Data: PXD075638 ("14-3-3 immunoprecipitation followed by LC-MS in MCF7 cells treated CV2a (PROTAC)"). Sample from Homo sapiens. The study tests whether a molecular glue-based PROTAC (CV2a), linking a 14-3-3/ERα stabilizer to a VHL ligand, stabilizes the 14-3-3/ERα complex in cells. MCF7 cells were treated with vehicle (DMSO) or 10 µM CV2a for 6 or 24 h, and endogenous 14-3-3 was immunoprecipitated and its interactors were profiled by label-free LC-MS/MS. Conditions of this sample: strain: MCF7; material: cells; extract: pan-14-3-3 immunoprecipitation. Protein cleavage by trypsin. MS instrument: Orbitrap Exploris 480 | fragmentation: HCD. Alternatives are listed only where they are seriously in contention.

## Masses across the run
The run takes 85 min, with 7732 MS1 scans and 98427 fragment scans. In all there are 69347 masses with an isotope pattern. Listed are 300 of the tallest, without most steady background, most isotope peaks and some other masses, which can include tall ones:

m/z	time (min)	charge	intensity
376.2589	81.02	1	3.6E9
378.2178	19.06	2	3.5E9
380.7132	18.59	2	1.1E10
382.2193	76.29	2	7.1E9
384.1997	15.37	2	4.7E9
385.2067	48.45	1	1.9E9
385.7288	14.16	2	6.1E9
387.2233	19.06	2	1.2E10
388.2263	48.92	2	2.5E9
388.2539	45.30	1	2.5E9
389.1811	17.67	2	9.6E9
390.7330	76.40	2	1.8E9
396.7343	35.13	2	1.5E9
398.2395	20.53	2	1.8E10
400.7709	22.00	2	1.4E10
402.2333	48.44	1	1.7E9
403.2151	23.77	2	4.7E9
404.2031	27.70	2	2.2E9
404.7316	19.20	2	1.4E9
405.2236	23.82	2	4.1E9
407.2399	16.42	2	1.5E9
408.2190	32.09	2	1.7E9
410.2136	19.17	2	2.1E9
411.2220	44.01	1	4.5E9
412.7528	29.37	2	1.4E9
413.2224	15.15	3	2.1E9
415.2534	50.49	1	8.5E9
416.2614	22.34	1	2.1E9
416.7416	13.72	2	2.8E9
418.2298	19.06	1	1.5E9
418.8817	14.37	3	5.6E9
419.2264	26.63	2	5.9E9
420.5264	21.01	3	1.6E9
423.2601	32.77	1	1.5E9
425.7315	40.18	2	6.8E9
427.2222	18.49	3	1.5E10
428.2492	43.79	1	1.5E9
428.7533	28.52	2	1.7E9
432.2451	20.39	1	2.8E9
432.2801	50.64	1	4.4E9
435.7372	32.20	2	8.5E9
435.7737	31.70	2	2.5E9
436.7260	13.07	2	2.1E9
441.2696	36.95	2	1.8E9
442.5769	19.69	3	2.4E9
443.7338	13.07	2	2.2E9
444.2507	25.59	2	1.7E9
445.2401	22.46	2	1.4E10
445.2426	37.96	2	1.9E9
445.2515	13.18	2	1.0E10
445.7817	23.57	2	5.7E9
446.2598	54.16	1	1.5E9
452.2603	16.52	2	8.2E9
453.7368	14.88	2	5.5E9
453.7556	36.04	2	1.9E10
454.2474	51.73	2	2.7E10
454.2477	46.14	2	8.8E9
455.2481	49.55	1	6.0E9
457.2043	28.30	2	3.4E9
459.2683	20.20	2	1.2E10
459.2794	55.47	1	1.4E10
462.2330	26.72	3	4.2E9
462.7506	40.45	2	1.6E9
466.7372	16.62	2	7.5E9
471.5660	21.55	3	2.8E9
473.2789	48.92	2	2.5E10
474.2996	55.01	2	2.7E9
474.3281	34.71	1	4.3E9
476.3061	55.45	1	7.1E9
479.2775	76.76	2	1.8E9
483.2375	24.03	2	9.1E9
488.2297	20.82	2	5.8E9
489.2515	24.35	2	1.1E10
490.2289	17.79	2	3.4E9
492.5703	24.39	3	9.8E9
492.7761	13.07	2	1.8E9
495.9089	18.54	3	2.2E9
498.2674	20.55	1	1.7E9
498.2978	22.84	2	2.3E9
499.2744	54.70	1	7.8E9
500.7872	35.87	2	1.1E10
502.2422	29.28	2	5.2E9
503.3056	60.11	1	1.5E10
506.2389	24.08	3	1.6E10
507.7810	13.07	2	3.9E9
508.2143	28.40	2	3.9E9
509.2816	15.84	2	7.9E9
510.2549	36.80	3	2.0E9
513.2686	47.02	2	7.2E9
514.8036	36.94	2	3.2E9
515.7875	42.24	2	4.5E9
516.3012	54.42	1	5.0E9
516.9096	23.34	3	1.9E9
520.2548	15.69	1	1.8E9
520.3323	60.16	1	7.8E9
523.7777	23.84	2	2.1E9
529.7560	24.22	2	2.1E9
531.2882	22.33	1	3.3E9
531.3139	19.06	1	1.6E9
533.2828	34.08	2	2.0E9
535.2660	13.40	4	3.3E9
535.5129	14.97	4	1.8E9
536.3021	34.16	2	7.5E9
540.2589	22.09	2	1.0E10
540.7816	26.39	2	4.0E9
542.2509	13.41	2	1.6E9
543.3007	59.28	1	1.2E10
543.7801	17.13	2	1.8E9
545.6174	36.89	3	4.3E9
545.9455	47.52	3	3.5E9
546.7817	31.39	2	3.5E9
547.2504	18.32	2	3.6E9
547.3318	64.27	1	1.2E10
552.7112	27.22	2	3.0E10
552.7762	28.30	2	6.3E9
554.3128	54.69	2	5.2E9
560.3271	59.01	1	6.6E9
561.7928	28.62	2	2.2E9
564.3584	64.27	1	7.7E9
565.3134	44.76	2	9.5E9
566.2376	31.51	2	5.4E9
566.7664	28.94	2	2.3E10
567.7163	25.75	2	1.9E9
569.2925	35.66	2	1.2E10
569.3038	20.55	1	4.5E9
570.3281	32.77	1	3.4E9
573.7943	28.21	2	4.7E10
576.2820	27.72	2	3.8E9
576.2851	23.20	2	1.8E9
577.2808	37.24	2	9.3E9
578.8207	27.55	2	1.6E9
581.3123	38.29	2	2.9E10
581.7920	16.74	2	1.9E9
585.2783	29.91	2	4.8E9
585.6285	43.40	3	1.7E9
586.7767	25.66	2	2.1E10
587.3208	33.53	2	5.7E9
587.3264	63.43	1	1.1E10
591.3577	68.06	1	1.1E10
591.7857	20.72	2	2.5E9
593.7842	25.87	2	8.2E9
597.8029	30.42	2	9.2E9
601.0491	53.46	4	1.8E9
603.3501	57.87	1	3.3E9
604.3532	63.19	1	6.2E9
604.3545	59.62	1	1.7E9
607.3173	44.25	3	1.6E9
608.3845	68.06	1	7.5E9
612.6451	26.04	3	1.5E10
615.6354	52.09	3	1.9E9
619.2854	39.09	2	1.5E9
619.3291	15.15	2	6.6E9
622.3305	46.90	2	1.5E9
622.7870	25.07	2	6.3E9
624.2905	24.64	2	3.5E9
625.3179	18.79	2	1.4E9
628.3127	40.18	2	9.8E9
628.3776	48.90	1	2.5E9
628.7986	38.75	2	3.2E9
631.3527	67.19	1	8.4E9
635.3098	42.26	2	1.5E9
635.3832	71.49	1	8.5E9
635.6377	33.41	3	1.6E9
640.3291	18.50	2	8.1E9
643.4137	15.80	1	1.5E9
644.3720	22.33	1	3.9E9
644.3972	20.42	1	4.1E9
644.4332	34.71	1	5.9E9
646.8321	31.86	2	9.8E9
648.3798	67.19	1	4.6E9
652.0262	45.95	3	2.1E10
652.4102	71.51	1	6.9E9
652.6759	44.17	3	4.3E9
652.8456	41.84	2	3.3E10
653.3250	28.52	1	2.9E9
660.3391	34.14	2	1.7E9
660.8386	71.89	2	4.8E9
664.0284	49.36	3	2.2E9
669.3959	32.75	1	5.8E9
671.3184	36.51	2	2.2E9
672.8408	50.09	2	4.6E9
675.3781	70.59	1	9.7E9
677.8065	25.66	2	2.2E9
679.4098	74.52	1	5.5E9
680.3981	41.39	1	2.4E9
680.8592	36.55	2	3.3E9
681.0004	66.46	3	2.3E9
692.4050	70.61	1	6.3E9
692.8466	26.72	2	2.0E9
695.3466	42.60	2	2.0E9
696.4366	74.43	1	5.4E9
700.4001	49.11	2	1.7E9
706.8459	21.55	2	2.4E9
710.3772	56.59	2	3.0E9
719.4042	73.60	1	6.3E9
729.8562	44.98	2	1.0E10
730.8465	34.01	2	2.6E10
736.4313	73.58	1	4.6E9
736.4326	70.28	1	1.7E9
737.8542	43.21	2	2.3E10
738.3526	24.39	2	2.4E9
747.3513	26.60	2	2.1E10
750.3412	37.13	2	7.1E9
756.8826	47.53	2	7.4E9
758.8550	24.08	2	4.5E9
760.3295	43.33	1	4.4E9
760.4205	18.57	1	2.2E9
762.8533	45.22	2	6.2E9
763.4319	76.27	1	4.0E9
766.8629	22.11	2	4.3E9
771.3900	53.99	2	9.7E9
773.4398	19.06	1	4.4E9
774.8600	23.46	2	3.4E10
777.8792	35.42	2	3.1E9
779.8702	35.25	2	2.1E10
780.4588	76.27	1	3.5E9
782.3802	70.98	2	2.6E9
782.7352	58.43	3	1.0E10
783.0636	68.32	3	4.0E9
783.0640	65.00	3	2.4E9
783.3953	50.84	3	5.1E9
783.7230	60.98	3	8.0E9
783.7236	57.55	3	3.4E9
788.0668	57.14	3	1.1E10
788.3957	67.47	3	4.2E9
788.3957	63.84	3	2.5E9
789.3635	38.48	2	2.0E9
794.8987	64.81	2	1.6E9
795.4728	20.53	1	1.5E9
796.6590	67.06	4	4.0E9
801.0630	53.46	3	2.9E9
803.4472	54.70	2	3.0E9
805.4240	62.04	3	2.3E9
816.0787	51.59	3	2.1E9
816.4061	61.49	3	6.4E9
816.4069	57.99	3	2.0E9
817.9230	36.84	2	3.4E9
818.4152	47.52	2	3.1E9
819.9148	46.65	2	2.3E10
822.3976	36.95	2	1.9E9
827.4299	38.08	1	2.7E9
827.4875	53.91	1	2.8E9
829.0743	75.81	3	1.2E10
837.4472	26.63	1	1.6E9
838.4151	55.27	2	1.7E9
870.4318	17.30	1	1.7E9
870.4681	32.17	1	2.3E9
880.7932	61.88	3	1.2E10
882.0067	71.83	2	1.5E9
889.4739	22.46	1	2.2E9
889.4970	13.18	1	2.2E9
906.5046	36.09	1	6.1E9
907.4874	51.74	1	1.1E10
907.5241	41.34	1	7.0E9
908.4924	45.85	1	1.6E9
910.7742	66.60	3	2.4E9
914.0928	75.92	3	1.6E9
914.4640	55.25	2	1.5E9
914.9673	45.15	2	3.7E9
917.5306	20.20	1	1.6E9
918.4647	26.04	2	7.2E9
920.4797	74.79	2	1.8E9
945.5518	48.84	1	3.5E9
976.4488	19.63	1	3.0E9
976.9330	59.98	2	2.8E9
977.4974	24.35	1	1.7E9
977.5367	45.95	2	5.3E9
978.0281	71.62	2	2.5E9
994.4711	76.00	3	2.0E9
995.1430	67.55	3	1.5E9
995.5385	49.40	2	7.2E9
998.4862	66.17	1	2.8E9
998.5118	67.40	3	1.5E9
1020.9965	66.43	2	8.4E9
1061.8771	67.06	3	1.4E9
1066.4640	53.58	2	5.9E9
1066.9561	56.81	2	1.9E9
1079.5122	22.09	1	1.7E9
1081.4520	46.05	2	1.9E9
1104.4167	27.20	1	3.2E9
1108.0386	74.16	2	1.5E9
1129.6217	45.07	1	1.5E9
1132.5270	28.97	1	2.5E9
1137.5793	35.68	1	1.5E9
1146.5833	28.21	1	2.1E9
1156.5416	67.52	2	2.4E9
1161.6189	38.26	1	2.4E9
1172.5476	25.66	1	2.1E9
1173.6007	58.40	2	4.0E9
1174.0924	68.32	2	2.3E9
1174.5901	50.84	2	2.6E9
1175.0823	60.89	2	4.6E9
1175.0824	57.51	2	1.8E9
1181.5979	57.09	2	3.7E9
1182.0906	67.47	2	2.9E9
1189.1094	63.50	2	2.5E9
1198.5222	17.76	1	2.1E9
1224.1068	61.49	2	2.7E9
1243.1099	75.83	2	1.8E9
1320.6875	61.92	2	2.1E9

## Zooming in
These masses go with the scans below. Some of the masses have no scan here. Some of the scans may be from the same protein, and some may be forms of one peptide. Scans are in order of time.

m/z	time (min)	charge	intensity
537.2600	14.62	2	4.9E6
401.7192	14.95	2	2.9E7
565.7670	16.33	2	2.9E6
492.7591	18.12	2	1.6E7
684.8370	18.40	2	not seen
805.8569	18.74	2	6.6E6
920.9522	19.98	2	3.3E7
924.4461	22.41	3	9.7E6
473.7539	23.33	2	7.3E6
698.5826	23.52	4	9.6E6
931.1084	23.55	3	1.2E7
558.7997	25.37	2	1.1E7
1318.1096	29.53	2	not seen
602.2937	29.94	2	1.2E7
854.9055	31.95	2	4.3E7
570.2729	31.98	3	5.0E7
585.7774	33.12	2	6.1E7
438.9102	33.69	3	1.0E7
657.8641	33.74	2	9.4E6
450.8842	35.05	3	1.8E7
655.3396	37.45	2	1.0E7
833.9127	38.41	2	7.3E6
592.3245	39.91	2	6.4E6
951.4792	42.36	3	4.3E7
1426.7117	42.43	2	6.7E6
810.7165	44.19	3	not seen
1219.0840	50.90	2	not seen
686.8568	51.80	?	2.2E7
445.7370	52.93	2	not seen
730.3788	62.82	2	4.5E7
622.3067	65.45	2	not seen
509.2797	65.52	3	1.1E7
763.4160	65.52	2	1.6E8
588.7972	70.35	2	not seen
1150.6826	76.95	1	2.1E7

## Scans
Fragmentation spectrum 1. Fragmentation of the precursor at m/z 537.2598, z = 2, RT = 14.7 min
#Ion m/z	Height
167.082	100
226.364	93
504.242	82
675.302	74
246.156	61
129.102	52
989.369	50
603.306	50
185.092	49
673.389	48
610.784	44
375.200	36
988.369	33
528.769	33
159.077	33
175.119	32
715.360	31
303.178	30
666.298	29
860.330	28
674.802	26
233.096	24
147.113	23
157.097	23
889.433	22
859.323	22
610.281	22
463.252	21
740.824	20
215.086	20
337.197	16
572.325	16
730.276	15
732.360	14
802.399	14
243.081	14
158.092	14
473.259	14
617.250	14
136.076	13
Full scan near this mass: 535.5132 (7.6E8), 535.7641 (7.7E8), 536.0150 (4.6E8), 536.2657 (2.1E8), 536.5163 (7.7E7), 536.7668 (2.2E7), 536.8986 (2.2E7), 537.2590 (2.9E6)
Fragment annotation:
147.113  y(1)
715.360  y(6)
802.399  y(7)
889.433  y(8)
185.092  b(2)
129.102  y(1)-H2O
167.082  b(2)-H2O
157.097  a(2)
Candidate: SPSSPELNN(deam)K (very low) or SPSSPELN(deam)NK (very low)

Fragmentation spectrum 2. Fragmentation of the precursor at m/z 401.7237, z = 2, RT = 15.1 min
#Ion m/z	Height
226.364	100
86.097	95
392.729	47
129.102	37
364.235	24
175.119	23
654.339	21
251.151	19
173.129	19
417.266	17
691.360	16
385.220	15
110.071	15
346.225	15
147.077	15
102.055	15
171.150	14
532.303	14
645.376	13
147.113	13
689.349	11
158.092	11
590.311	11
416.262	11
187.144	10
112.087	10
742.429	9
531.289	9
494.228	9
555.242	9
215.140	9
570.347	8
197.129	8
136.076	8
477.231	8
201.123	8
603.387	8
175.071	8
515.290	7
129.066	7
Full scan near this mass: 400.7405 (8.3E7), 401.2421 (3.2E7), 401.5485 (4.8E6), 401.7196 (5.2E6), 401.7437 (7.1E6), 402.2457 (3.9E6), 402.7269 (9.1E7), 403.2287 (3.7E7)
Fragment annotation:
175.119  y(1)
416.262  y(3)
531.289  y(4)
201.123  b(2)
158.092  y(1)-NH3
173.129  a(2)
86.097  imm. L/I
112.087  imm. R-NH3
Candidate: TVADLQR (moderate) or VTADQLR (very low)

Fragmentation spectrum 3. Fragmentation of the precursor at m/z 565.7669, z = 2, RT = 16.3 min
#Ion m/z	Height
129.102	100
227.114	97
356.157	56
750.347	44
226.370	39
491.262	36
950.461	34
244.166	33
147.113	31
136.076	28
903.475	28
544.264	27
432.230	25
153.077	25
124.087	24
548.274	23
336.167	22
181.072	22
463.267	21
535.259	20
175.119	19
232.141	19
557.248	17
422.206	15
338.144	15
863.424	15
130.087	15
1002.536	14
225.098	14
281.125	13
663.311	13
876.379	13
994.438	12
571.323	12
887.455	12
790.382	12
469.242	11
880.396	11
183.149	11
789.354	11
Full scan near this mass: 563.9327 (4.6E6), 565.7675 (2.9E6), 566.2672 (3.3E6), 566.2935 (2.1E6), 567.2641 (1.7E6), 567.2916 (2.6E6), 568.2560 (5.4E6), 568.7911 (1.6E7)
Fragment annotation:
147.113  y(1)
432.230  y(4)
663.311  y(7)
750.347  y(8)
863.424  y(9)
950.461  y(10)
181.072  b(1)
129.102  y(1)-H2O
130.087  y(1)-NH3
153.077  a(1)
557.248  p-NH3^2
Candidate: (carb)-HSLSGSSPGMK (high)

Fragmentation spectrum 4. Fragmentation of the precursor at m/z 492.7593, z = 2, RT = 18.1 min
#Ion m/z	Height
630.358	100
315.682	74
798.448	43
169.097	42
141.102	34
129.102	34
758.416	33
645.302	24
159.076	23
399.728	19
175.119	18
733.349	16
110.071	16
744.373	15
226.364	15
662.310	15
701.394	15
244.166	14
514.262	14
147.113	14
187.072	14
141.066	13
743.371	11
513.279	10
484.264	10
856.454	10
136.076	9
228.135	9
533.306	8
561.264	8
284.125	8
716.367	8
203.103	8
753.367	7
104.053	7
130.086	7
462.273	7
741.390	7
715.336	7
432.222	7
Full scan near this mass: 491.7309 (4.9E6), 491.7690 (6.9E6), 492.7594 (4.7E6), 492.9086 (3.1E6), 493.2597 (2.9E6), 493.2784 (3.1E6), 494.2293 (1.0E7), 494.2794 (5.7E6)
Fragment annotation:
175.119  y(1)
462.273  y(4)
533.306  y(5)
630.358  y(6)
315.682  y(6)^2
701.394  y(7)
798.448  y(8)
399.728  y(8)^2
187.072  b(2)
284.125  b(3)
159.076  a(2)
141.102  internal PA-CO
169.097  internal PA
Candidate: GEPAPALSSR (very high)

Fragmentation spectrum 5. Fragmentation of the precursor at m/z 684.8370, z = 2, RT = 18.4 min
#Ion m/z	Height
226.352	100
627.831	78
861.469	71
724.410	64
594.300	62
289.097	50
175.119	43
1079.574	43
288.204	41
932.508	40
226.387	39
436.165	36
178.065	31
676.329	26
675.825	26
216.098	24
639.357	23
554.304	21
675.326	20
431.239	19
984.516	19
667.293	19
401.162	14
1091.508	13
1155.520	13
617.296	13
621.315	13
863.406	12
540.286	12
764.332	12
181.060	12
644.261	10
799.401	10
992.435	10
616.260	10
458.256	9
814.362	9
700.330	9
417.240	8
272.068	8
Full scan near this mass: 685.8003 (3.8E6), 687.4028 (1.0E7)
Fragment annotation:
175.119  y(1)
288.204  y(2)
554.304  y(4)
724.410  y(6)
861.469  y(7)
431.239  y(7)^2
932.508  y(8)
1079.574  y(9)
540.286  y(9)^2
289.097  b(2)
436.165  b(3)
644.261  b(5)
814.362  b(7)
272.068  b(2)-NH3
675.326  p-H2O^2
675.825  p-NH3^2
676.329  p-NH3^2+i
Candidate: C(cam)QFAHGIHELR via the M+1 peak (very high)

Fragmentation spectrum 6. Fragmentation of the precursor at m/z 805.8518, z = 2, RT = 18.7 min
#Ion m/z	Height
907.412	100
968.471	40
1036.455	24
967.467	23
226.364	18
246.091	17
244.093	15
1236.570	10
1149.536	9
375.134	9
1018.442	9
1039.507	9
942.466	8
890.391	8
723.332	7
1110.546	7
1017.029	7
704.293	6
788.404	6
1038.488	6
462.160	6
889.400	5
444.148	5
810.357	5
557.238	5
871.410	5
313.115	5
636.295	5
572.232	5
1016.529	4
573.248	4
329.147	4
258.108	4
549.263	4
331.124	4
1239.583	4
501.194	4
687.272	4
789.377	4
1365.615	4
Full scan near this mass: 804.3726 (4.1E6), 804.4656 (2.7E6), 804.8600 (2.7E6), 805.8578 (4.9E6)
Fragment annotation:
549.263  y(6)
636.295  y(7)
723.332  y(8)
810.357  y(9)
907.412  y(10)
1036.455  y(11)
1149.536  y(12)
1236.570  y(13)
1365.615  y(14)
246.091  b(2)
375.134  b(3)
704.293  b(6)
889.400  y(10)-H2O
890.391  y(10)-NH3
1018.442  y(11)-H2O
557.238  b(5)-H2O
687.272  b(6)-NH3
244.093  internal NE
313.115  internal NES-H2O
331.124  internal NES
Candidate: MNESLEPSSSSGSNGK (very high)

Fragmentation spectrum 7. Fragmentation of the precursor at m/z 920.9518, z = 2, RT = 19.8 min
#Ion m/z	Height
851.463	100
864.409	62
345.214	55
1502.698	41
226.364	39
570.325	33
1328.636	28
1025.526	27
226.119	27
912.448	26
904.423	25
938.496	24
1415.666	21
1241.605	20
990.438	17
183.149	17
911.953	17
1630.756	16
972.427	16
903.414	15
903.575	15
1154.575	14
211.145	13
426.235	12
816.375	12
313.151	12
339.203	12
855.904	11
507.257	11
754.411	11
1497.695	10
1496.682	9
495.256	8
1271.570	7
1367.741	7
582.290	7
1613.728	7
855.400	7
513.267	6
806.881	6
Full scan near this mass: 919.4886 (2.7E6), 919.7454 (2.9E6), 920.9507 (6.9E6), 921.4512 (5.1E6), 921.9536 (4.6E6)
Fragment annotation:
345.214  y(3)
570.325  y(5)
754.411  y(7)
851.463  y(8)
938.496  y(9)
1025.526  y(10)
1154.575  y(11)
1241.605  y(12)
1328.636  y(13)
1415.666  y(14)
1502.698  y(15)
1630.756  y(16)
864.409  y(17)^2
211.145  b(2)
339.203  b(3)
426.235  b(4)
513.267  b(5)
816.375  b(8)
903.414  b(9)
990.438  b(10)
1271.570  b(13)
1496.682  b(15)
1613.728  y(16)-NH3
806.881  y(16)-H2O^2
855.400  y(17)-H2O^2
495.256  b(5)-H2O
582.290  b(6)-H2O
972.427  b(10)-H2O
183.149  a(2)
911.953  p-H2O^2
226.119  internal PQ
313.151  internal PQS
507.257  internal PPSPQ
855.904  y(17)-H2O^2+i
912.448  p-H2O^2+i
1497.695  b(15)+i
Candidate: LPQSSSSESSPPSPQPTK (very high)

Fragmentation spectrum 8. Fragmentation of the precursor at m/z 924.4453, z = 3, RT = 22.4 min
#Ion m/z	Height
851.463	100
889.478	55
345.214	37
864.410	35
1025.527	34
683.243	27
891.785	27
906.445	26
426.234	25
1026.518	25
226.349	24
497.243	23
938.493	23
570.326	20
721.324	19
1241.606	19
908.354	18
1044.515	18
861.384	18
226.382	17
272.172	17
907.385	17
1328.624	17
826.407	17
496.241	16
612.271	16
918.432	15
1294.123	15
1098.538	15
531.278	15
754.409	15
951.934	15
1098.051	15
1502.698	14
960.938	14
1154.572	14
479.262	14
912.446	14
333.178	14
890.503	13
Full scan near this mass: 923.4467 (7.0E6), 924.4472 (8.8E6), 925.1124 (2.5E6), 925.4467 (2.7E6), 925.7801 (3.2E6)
Relative to scan 7, the neutral mass is about 930.43 Da heavier. Shared peaks include that scan's y(8), y(9), y(10), y(11), y(12), y(13), y(15) and y(17)^2.
Fragment annotation:
345.214  y(3)
570.326  y(5)
754.409  y(7)
851.463  y(8)
426.234  y(8)^2
938.493  y(9)
1025.527  y(10)
1154.572  y(11)
1241.606  y(12)
1328.624  y(13)
1502.698  y(15)
864.410  y(17)^2
1098.051  y(21)^2
1294.123  y(24)^2
1044.515  b(9)
960.938  b(18)^2
912.446  y(18)-NH3^2
479.262  b(5)-H3PO4
951.934  b(18)-H2O^2
891.785  p-H3PO4^3
918.432  p-H2O^3
Candidate: SPPKS(ph)PEKLPQSSSSESSPPSPQPTK (moderate) or S(ph)PPKSPEKLPQSSSSESSPPSPQPTK (very low)

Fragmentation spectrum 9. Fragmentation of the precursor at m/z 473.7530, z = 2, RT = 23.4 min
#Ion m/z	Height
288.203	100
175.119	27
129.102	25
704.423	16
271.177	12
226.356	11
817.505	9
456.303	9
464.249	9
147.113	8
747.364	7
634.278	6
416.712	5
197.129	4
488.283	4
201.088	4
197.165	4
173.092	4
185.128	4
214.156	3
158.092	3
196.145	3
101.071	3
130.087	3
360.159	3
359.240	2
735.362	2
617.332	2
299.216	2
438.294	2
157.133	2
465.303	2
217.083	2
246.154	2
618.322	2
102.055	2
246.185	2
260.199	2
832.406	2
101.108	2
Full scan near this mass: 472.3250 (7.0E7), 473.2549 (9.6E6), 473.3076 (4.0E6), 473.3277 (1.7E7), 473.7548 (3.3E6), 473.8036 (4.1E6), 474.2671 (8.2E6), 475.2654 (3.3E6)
Fragment annotation:
175.119  y(1)
246.154  y(2)
359.240  y(3)
488.283  y(4)
158.092  y(1)-NH3
101.108  a(1)
464.249  p-H2O^2
102.055  imm. E
Candidate: KEAEELAR via the M+1 peak (very high)

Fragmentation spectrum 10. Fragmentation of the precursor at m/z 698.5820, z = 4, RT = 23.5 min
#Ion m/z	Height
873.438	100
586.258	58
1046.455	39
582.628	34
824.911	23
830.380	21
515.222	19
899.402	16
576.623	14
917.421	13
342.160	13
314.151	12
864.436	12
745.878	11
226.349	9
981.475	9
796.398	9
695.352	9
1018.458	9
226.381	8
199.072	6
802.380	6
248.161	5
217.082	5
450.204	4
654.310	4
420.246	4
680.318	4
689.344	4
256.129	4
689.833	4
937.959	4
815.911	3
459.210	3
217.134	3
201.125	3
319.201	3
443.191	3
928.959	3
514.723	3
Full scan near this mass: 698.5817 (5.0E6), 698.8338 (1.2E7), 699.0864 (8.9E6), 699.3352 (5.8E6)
Fragment annotation:
248.161  y(2)
319.201  y(3)
420.246  y(4)
695.352  y(13)^2
745.878  y(14)^2
796.398  y(15)^2
824.911  y(16)^2
873.438  y(17)^2
582.628  y(17)^3
937.959  y(18)^2
981.475  y(19)^2
515.222  b(5)
586.258  b(6)
342.160  b(7)^2
830.380  b(8)
459.210  b(9)^2
1046.455  b(10)
815.911  y(16)-H2O^2
864.436  y(17)-H2O^2
928.959  y(18)-H2O^2
899.402  b(9)-H2O
450.204  b(9)-H2O^2
514.723  b(10)-H2O^2
802.380  a(8)
1018.458  a(10)
199.072  internal SE-H2O
217.082  internal SE
256.129  internal PGT
Candidate: RGEGDAPFSEPGTTSTQRPSSPETATK (very high)

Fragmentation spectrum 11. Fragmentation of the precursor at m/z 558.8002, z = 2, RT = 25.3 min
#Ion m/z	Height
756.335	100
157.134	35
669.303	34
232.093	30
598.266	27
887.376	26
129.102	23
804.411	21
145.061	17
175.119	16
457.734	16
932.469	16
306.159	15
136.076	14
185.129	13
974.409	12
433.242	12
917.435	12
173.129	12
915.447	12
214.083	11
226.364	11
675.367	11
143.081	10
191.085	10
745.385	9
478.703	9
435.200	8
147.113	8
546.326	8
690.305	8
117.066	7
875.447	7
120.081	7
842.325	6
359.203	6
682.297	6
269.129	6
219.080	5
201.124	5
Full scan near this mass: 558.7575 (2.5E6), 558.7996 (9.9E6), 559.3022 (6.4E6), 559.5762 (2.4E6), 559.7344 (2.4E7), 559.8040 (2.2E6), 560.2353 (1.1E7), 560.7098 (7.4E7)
Fragment annotation:
147.113  y(1)
433.242  y(4)
546.326  y(5)
675.367  y(6)
804.411  y(7)
932.469  y(8)
185.129  b(2)
129.102  y(1)-H2O
201.124  y(2)-NH3
915.447  y(8)-NH3
457.734  y(8)-H2O^2
157.134  a(2)
Candidate: ALQEELSQAK (very high)

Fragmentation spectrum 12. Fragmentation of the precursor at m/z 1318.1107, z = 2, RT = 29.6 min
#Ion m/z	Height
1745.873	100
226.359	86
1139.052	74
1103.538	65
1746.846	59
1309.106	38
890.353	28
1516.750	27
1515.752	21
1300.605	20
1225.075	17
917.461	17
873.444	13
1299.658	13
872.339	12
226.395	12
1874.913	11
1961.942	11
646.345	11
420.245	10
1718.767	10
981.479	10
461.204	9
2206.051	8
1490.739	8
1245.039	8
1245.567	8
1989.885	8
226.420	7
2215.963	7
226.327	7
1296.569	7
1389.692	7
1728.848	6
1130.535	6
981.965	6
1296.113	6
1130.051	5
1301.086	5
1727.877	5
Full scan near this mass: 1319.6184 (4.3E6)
Compared with scan 10, the neutral mass is about 156.09 Da lighter. Recurring here: that scan's y(4), y(17)^2 and y(19)^2. Moved by the same mass: scan 10's b(10) to 890.353 (b(9) here).
Fragment annotation:
420.245  y(4)
646.345  y(6)
917.461  y(9)
1389.692  y(13)
1490.739  y(14)
1745.873  y(17)
873.444  y(17)^2
1874.913  y(18)
1961.942  y(19)
981.479  y(19)^2
2206.051  y(21)
1103.538  y(21)^2
1139.052  y(22)^2
1225.075  y(24)^2
890.353  b(9)
1718.767  b(17)
1989.885  b(20)
2215.963  b(22)
1245.039  b(25)^2
1727.877  y(17)-H2O
1728.848  y(17)-NH3
1130.051  y(22)-H2O^2
1130.535  y(22)-NH3^2
872.339  b(9)-H2O
1309.106  p-H2O^2
461.204  internal PFSE
Candidate: GEGDAPFSEPGTTSTQRPSSPETATK (high)

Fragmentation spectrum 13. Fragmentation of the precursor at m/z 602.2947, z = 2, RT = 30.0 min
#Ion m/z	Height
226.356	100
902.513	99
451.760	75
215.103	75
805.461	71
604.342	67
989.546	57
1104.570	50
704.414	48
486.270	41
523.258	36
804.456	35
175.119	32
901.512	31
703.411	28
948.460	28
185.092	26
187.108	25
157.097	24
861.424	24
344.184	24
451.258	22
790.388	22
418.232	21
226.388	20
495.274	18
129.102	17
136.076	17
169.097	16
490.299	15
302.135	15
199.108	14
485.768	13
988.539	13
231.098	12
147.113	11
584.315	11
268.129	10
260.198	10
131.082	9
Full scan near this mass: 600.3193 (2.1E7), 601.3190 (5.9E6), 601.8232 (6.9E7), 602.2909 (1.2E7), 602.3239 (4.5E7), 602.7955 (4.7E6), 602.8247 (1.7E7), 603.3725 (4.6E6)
Fragment annotation:
175.119  y(1)
790.388  y(7)
861.424  y(8)
948.460  y(9)
523.258  y(10)^2
131.082  a(2)
Candidate: SAPSAGGC(cam)LLDR (high)

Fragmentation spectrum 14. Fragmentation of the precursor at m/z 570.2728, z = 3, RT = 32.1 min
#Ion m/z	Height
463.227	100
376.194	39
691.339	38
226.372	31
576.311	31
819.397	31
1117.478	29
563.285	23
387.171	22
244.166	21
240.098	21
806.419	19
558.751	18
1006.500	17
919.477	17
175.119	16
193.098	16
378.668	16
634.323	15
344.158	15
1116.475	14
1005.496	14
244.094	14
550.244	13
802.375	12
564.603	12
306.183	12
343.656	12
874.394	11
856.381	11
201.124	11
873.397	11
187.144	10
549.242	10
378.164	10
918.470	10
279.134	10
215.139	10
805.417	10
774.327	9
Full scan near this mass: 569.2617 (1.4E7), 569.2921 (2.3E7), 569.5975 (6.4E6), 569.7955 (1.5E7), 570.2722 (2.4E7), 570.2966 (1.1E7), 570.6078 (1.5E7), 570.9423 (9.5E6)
Fragment annotation:
175.119  y(1)
376.194  y(4)
463.227  y(5)
576.311  y(6)
691.339  y(7)
819.397  y(8)
918.470  y(9)
1005.496  y(10)
802.375  y(8)-NH3
240.098  b(2)-NH3
387.171  b(3)-NH3
549.242  b(4)-H2O
343.656  b(5)-H2O^2
774.327  b(6)-NH3
873.397  b(7)-NH3
1116.475  b(9)-NH3
564.603  p-NH3^3
201.124  internal LS
244.094  internal QD
874.394  b(7)-NH3+i
1006.500  y(10)+i
Candidate: QQFYHSVQDLSGGSR (very high)

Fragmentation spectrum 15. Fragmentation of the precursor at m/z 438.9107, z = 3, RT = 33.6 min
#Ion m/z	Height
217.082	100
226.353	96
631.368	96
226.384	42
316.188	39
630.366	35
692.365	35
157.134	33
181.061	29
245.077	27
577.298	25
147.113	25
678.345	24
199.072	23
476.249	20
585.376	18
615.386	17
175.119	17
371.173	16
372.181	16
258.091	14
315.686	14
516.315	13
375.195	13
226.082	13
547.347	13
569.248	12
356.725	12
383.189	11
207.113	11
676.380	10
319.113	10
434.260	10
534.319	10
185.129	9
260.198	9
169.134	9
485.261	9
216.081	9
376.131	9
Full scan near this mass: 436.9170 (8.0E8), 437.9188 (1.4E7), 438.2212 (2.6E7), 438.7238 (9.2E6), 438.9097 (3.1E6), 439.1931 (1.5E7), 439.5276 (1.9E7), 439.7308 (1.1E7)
Fragment annotation:
147.113  y(1)
260.198  y(2)
434.260  y(4)
547.347  y(5)
Candidate: FHQNQLLSSLK (high)

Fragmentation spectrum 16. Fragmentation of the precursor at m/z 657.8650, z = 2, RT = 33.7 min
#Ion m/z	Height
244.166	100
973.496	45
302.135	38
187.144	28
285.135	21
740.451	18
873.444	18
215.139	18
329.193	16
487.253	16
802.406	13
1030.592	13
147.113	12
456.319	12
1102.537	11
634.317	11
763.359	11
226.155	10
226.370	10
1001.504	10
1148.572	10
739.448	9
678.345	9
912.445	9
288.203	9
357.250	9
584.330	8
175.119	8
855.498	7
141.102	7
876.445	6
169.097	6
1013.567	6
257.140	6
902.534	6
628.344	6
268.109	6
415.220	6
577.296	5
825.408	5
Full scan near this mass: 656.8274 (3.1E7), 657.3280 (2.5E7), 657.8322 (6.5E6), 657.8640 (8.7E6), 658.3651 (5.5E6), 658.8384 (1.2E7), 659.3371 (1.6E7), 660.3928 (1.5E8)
Fragment annotation:
147.113  y(1)
902.534  y(8)
1030.592  y(9)
584.330  y(10)^2
285.135  b(2)
1013.567  y(9)-NH3
257.140  a(2)
Candidate: FHQNQLLSSLK (high)

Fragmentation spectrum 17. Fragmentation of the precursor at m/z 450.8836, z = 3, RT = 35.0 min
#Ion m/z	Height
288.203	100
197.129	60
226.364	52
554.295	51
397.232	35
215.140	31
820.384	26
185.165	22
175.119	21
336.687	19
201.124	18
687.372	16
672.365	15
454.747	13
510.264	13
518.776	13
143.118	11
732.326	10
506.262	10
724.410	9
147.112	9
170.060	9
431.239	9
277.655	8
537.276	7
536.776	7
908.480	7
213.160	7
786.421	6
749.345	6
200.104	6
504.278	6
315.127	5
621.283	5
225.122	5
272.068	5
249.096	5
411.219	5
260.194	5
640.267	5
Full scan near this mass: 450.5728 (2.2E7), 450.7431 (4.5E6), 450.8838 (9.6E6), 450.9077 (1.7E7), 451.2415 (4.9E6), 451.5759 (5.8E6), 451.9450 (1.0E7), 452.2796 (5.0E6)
Fragment annotation:
175.119  y(1)
288.203  y(2)
277.655  y(4)^2
724.410  y(6)
431.239  y(7)^2
272.068  b(2)
537.276  y(4)-NH3
Candidate: C(cam)Q(-nh3)FAHGIHELR (moderate)

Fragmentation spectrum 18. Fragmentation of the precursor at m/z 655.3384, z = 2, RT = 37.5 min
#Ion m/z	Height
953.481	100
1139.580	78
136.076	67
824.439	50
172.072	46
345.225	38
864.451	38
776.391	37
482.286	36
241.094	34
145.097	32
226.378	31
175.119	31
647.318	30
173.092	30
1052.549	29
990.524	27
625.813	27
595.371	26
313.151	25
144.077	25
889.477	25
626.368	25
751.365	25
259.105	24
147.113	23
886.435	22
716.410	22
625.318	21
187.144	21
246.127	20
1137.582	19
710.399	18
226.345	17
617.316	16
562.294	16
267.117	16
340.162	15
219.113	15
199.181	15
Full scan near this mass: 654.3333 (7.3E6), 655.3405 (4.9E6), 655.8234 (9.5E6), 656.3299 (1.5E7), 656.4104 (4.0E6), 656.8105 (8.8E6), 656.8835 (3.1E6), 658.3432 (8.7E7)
Fragment annotation:
147.113  y(1)
751.365  y(6)
864.451  y(7)
1137.582  y(10)
173.092  b(2)
145.097  a(2)
Candidate: TASSVIELTC(cam)TK (high)

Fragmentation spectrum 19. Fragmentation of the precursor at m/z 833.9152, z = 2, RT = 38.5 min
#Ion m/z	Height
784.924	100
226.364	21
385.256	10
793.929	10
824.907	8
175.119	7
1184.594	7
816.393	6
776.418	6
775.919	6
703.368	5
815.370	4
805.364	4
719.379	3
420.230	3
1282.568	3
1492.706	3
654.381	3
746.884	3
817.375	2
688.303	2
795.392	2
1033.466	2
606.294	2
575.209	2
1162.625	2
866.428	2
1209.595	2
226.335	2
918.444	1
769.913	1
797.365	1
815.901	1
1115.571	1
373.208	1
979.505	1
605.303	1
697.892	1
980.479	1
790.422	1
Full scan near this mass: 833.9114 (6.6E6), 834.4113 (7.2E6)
Fragment annotation:
175.119  y(1)
385.256  y(3)
795.392  y(6)
866.428  y(7)
979.505  y(8)
1209.595  y(10)
605.303  y(10)^2
703.368  y(12)^2
746.884  y(13)^2
688.303  b(7)
1115.571  b(11)
1282.568  b(12)
1492.706  b(14)
654.381  y(12)-H3PO4^2
697.892  y(13)-H3PO4^2
1184.594  b(12)-H3PO4
784.924  p-H3PO4^2
824.907  p-H2O^2
Candidate: SSSPVTELASRS(ph)PIR (very high)

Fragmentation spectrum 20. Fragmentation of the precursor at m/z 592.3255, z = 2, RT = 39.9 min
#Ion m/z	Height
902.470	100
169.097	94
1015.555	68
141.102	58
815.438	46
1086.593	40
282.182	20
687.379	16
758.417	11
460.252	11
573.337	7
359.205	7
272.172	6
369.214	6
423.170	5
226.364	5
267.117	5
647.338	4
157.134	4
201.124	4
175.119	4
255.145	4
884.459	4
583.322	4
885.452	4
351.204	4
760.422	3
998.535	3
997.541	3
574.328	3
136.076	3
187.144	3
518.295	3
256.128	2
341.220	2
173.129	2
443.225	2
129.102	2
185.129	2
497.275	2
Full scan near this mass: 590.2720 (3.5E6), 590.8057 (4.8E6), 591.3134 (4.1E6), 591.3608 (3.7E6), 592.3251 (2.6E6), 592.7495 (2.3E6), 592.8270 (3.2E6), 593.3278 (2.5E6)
Fragment annotation:
175.119  y(1)
272.172  y(2)
359.205  y(3)
460.252  y(4)
573.337  y(5)
687.379  y(6)
758.417  y(7)
815.438  y(8)
902.470  y(9)
1015.555  y(10)
1086.593  y(11)
169.097  b(2)
282.182  b(3)
369.214  b(4)
497.275  b(6)
255.145  y(2)-NH3
443.225  y(4)-NH3
884.459  y(9)-H2O
885.452  y(9)-NH3
997.541  y(10)-H2O
998.535  y(10)-NH3
351.204  b(4)-H2O
141.102  a(2)
341.220  a(4)
583.322  p-H2O^2
157.134  internal AL-CO
173.129  internal LS-CO
185.129  internal AL
201.124  internal LS
Candidate: PALSGANLTSPR (very high)

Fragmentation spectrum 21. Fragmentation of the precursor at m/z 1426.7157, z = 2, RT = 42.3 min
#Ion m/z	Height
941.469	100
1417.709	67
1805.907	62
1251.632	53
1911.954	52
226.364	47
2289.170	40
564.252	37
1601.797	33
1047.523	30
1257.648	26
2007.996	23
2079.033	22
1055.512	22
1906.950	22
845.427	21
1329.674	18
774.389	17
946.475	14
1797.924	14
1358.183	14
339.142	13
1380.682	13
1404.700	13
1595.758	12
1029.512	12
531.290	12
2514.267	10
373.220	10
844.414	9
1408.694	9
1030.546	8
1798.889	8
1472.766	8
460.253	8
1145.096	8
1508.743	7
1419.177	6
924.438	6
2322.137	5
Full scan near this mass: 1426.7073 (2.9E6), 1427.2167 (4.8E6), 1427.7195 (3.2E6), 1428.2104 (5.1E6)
Fragment annotation:
373.220  y(3)
460.253  y(4)
531.290  y(5)
844.414  y(8)
941.469  y(9)
1055.512  y(10)
1251.632  y(12)
1380.682  y(13)
1508.743  y(14)
1595.758  y(15)
1805.907  y(17)
1906.950  y(18)
2007.996  y(19)
2079.033  y(20)
2289.170  y(22)
1145.096  y(22)^2
2514.267  y(24)
1329.674  y(26)^2
1358.183  y(27)^2
339.142  b(4)
564.252  b(6)
774.389  b(8)
845.427  b(9)
946.475  b(10)
1047.523  b(11)
1257.648  b(13)
1472.766  b(15)
1601.797  b(16)
1797.924  b(18)
1911.954  b(19)
2322.137  b(23)
924.438  y(9)-NH3
1029.512  b(11)-H2O
1417.709  p-H2O^2
Candidate: HGGSPQPLATTPLSQEPVNPPSEASPTR (very high)

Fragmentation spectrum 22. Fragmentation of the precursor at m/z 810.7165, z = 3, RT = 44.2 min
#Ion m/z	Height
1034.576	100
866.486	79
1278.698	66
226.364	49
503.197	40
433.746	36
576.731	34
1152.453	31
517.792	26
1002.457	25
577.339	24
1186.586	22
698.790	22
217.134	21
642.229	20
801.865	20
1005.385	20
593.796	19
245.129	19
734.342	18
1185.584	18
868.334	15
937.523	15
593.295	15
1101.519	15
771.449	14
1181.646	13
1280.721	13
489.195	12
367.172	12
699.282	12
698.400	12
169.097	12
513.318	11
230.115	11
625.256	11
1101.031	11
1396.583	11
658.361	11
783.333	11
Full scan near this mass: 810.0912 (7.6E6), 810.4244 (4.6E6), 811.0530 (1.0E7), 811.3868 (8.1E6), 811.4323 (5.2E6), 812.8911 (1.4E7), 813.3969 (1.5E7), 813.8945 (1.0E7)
Fragment annotation:
513.318  y(4)
698.400  y(6)
866.486  y(8)
433.746  y(8)^2
937.523  y(9)
1034.576  y(10)
517.792  y(10)^2
1181.646  y(11)
1278.698  y(12)
1101.031  y(19)^2
230.115  b(2)
367.172  b(3)
642.229  b(5)
868.334  b(7)
1005.385  b(8)
503.197  b(8)^2
1152.453  b(9)
576.731  b(9)^2
625.256  b(10)^2
1396.583  b(11)
698.790  b(11)^2
169.097  internal PA
217.134  internal FP-CO
245.129  internal FP
Candidate: TQHC(cam)DPEHFPFPAPANAPLQR (very high)

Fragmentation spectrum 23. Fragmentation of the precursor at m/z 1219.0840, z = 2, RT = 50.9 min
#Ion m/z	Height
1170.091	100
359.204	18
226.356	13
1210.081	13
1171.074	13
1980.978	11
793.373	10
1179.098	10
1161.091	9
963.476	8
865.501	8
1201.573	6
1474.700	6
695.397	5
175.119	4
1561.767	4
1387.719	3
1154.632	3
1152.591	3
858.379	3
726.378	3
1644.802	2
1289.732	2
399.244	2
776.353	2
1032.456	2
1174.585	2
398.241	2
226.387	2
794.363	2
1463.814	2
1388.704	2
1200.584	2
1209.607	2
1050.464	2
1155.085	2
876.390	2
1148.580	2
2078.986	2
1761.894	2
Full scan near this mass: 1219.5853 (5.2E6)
Fragment annotation:
175.119  y(1)
359.204  y(3)
793.373  y(6)
963.476  y(8)
1387.719  y(12)
1561.767  y(14)
1761.894  y(16)
876.390  b(9)
1050.464  b(11)
1474.700  b(15)
1644.802  b(17)
2078.986  b(20)
695.397  y(6)-H3PO4
776.353  y(6)-NH3
865.501  y(8)-H3PO4
1289.732  y(12)-H3PO4
1463.814  y(14)-H3PO4
858.379  b(9)-H2O
1032.456  b(11)-H2O
1980.978  b(20)-H3PO4
1170.091  p-H3PO4^2
1210.081  p-H2O^2
Candidate: AGMSSNQSISSPVLDAVPRT(ph)PSR (moderate)

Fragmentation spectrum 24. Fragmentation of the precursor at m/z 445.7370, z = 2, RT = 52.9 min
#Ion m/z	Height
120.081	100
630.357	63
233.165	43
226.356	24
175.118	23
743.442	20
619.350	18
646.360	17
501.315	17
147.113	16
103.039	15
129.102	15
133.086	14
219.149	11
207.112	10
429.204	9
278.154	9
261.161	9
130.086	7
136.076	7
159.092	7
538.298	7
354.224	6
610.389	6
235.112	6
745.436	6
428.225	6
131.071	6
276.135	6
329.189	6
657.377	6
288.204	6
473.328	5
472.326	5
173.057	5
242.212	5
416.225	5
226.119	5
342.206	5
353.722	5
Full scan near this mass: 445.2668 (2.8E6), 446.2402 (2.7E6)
Fragment annotation:
175.118  y(1)
288.204  y(2)
646.360  y(5)
Candidate: NEMQVLR via the M+1 peak (low) or LDGDVLMK (very low)

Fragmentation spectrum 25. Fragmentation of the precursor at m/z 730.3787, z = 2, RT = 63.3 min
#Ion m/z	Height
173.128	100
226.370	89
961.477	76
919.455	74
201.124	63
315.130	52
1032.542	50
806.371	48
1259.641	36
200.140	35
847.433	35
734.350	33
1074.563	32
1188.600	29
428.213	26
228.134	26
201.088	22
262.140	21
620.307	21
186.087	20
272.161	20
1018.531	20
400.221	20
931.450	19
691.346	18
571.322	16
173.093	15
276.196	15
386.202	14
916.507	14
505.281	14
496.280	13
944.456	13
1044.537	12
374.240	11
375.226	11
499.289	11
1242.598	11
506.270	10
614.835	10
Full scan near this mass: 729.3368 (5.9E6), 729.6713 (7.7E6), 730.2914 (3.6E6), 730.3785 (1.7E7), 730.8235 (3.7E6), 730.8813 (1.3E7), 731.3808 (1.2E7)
Fragment annotation: none made
Candidate: no confident match

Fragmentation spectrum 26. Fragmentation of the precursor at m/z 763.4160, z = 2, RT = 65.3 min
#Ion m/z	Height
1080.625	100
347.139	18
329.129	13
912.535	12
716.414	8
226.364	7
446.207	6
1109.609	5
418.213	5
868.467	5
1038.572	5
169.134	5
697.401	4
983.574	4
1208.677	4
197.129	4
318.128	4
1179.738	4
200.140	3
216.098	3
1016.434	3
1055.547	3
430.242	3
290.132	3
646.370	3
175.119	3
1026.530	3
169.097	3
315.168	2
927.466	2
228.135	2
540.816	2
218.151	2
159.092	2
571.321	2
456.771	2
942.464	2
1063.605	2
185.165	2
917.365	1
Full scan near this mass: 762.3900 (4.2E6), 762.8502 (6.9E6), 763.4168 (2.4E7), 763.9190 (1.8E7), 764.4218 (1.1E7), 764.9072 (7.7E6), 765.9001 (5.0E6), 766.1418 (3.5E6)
Fragment annotation:
175.119  y(1)
716.414  y(6)
912.535  y(8)
456.771  y(8)^2
983.574  y(9)
1080.625  y(10)
540.816  y(10)^2
347.139  b(3)
446.207  b(4)
1063.605  y(10)-NH3
329.129  b(3)-H2O
418.213  a(4)
169.097  internal PA
169.134  internal VP-CO
197.129  internal VP
200.140  internal QV-CO
216.098  internal SQ
228.135  internal QV
315.168  internal SQV
Candidate: MSQVPAPVPLMSLR (high)

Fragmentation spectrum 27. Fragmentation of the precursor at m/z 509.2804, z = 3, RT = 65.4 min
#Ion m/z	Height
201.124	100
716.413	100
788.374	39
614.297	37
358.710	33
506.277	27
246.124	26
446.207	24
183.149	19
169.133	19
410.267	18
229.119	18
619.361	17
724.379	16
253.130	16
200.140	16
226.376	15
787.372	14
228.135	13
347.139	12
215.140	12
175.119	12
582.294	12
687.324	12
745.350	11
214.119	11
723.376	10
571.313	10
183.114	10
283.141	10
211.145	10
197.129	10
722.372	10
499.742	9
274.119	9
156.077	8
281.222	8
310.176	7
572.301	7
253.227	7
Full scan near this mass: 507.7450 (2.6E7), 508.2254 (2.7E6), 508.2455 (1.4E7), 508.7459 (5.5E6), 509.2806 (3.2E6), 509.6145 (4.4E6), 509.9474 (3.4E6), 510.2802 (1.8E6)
Same neutral mass as scan 26, at another charge and at about the same time. Recurring here: scan 26's b(3), b(4), y(1) and y(6).
Fragment annotation:
175.119  y(1)
506.277  y(4)
619.361  y(5)
716.413  y(6)
358.710  y(6)^2
347.139  b(3)
446.207  b(4)
614.297  b(6)
Candidate: MSQVPAPVPLMSLR (very high)

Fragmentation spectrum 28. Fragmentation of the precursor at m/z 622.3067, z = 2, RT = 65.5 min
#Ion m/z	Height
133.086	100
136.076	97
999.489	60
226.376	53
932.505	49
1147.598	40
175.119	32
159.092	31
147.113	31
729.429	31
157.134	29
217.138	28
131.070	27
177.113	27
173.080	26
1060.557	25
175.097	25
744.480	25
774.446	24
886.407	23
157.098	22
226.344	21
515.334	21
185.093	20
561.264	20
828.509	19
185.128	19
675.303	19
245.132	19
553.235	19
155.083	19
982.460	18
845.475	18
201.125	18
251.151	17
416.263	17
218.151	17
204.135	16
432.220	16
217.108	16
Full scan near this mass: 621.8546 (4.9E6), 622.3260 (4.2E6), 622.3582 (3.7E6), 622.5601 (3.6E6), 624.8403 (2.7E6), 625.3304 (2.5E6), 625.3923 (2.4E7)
Fragment annotation:
175.119  y(1)
886.407  y(7)
999.489  y(8)
245.132  b(2)
217.138  a(2)
Candidate: MLIFDNTFSR (moderate)

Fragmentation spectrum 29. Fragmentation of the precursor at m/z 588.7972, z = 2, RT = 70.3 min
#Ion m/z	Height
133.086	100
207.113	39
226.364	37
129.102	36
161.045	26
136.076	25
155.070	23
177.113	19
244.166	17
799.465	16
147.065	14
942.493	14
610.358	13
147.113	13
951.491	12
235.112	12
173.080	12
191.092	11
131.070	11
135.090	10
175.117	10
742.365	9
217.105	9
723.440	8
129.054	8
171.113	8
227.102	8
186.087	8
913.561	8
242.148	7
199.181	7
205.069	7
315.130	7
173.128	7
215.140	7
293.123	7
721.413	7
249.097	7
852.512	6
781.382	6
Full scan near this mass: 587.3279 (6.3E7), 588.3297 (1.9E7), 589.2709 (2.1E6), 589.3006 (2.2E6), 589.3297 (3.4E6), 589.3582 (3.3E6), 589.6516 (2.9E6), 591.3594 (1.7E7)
Fragment annotation:
147.113  y(1)
742.365  y(6)
942.493  y(8)
235.112  b(2)
129.102  y(1)-H2O
207.113  a(2)
136.076  imm. Y
Candidate: SFSLGDIYFK (very low)

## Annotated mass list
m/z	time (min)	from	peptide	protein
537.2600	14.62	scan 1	SPSSPELNN(deam)K (only a guess)	SRRM2, if the peptide is right
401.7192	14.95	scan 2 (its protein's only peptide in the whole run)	TVADLQR (uncertain)	SMTNL2 (or a close relative), if the peptide is right (rests on one peptide)
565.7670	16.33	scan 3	(carb)-HSLSGSSPGMK	SRRM2
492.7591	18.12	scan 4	GEPAPALSSR	ZFP36L1
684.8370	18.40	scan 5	C(cam)QFAHGIHELR via the M+1 peak	ZFP36L1
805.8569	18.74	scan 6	MNESLEPSSSSGSNGK	RAB3D
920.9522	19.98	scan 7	LPQSSSSESSPPSPQPTK	SRRM2
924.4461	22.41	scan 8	SPPKS(ph)PEKLPQSSSSESSPPSPQPTK (site uncertain)	SRRM2
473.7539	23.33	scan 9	KEAEELAR via the M+1 peak	STAMBP
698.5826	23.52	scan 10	RGEGDAPFSEPGTTSTQRPSSPETATK	SRRM2
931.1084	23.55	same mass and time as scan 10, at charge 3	RGEGDAPFSEPGTTSTQRPSSPETATK	SRRM2
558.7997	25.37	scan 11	ALQEELSQAK	FYCO1
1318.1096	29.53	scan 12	GEGDAPFSEPGTTSTQRPSSPETATK	SRRM2
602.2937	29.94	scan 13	SAPSAGGC(cam)LLDR	ZFP36L1
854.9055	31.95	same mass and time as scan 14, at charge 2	QQFYHSVQDLSGGSR	ARAF
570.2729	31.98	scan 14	QQFYHSVQDLSGGSR	ARAF
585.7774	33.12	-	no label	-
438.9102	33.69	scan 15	FHQNQLLSSLK	ZFP36L1
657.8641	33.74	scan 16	FHQNQLLSSLK	ZFP36L1
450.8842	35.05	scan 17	C(cam)Q(-nh3)FAHGIHELR (uncertain)	ZFP36L1, if the peptide is right
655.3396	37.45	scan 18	TASSVIELTC(cam)TK	IGF2R
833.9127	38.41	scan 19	SSSPVTELASRS(ph)PIR	SRRM2
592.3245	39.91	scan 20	PALSGANLTSPR	SRRM2
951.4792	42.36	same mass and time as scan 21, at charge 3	HGGSPQPLATTPLSQEPVNPPSEASPTR	SRRM2
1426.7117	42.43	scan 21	HGGSPQPLATTPLSQEPVNPPSEASPTR	SRRM2
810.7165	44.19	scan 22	TQHC(cam)DPEHFPFPAPANAPLQR	ARAF
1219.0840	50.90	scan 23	AGMSSNQSISSPVLDAVPRT(ph)PSR (uncertain)	SRRM2, if the peptide is right
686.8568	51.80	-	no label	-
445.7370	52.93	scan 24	NEMQVLR via the M+1 peak (only a guess)	ARAF, if the peptide is right
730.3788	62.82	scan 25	no label	-
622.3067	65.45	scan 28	MLIFDNTFSR (uncertain)	FYCO1, if the peptide is right
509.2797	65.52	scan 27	MSQVPAPVPLMSLR	SRRM2
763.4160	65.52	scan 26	MSQVPAPVPLMSLR	SRRM2
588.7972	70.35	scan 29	SFSLGDIYFK (only a guess)	IGF2R, if the peptide is right
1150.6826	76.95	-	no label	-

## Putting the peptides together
- Scans 3, 7, 8, 10, 12, 19, 20, 21, 26 and 27: 9 peptides of Serine/arginine repetitive matrix protein 2 (SRRM2, Q9UQ35). These scans cover residues 303-329, 374-401, 404-429, 1101-1115, 1457-1467, 2208-2221 and 2373-2384 of its 2752 residues. Scans 1 and 23 may belong here too.
- Scans 4, 5, 13, 15 and 16: 4 peptides of mRNA decay activator protein ZFP36L1 (ZFP36L1, Q07352). These scans cover residues 27-38, 62-82 and 135-145 of its 338 residues. Scan 17 may belong here too.
- Scans 14 and 22: 2 peptides of Serine/threonine-protein kinase A-Raf (ARAF, P10398). These scans cover residues 152-166 and 189-209 of its 606 residues. Scan 24 may belong here too.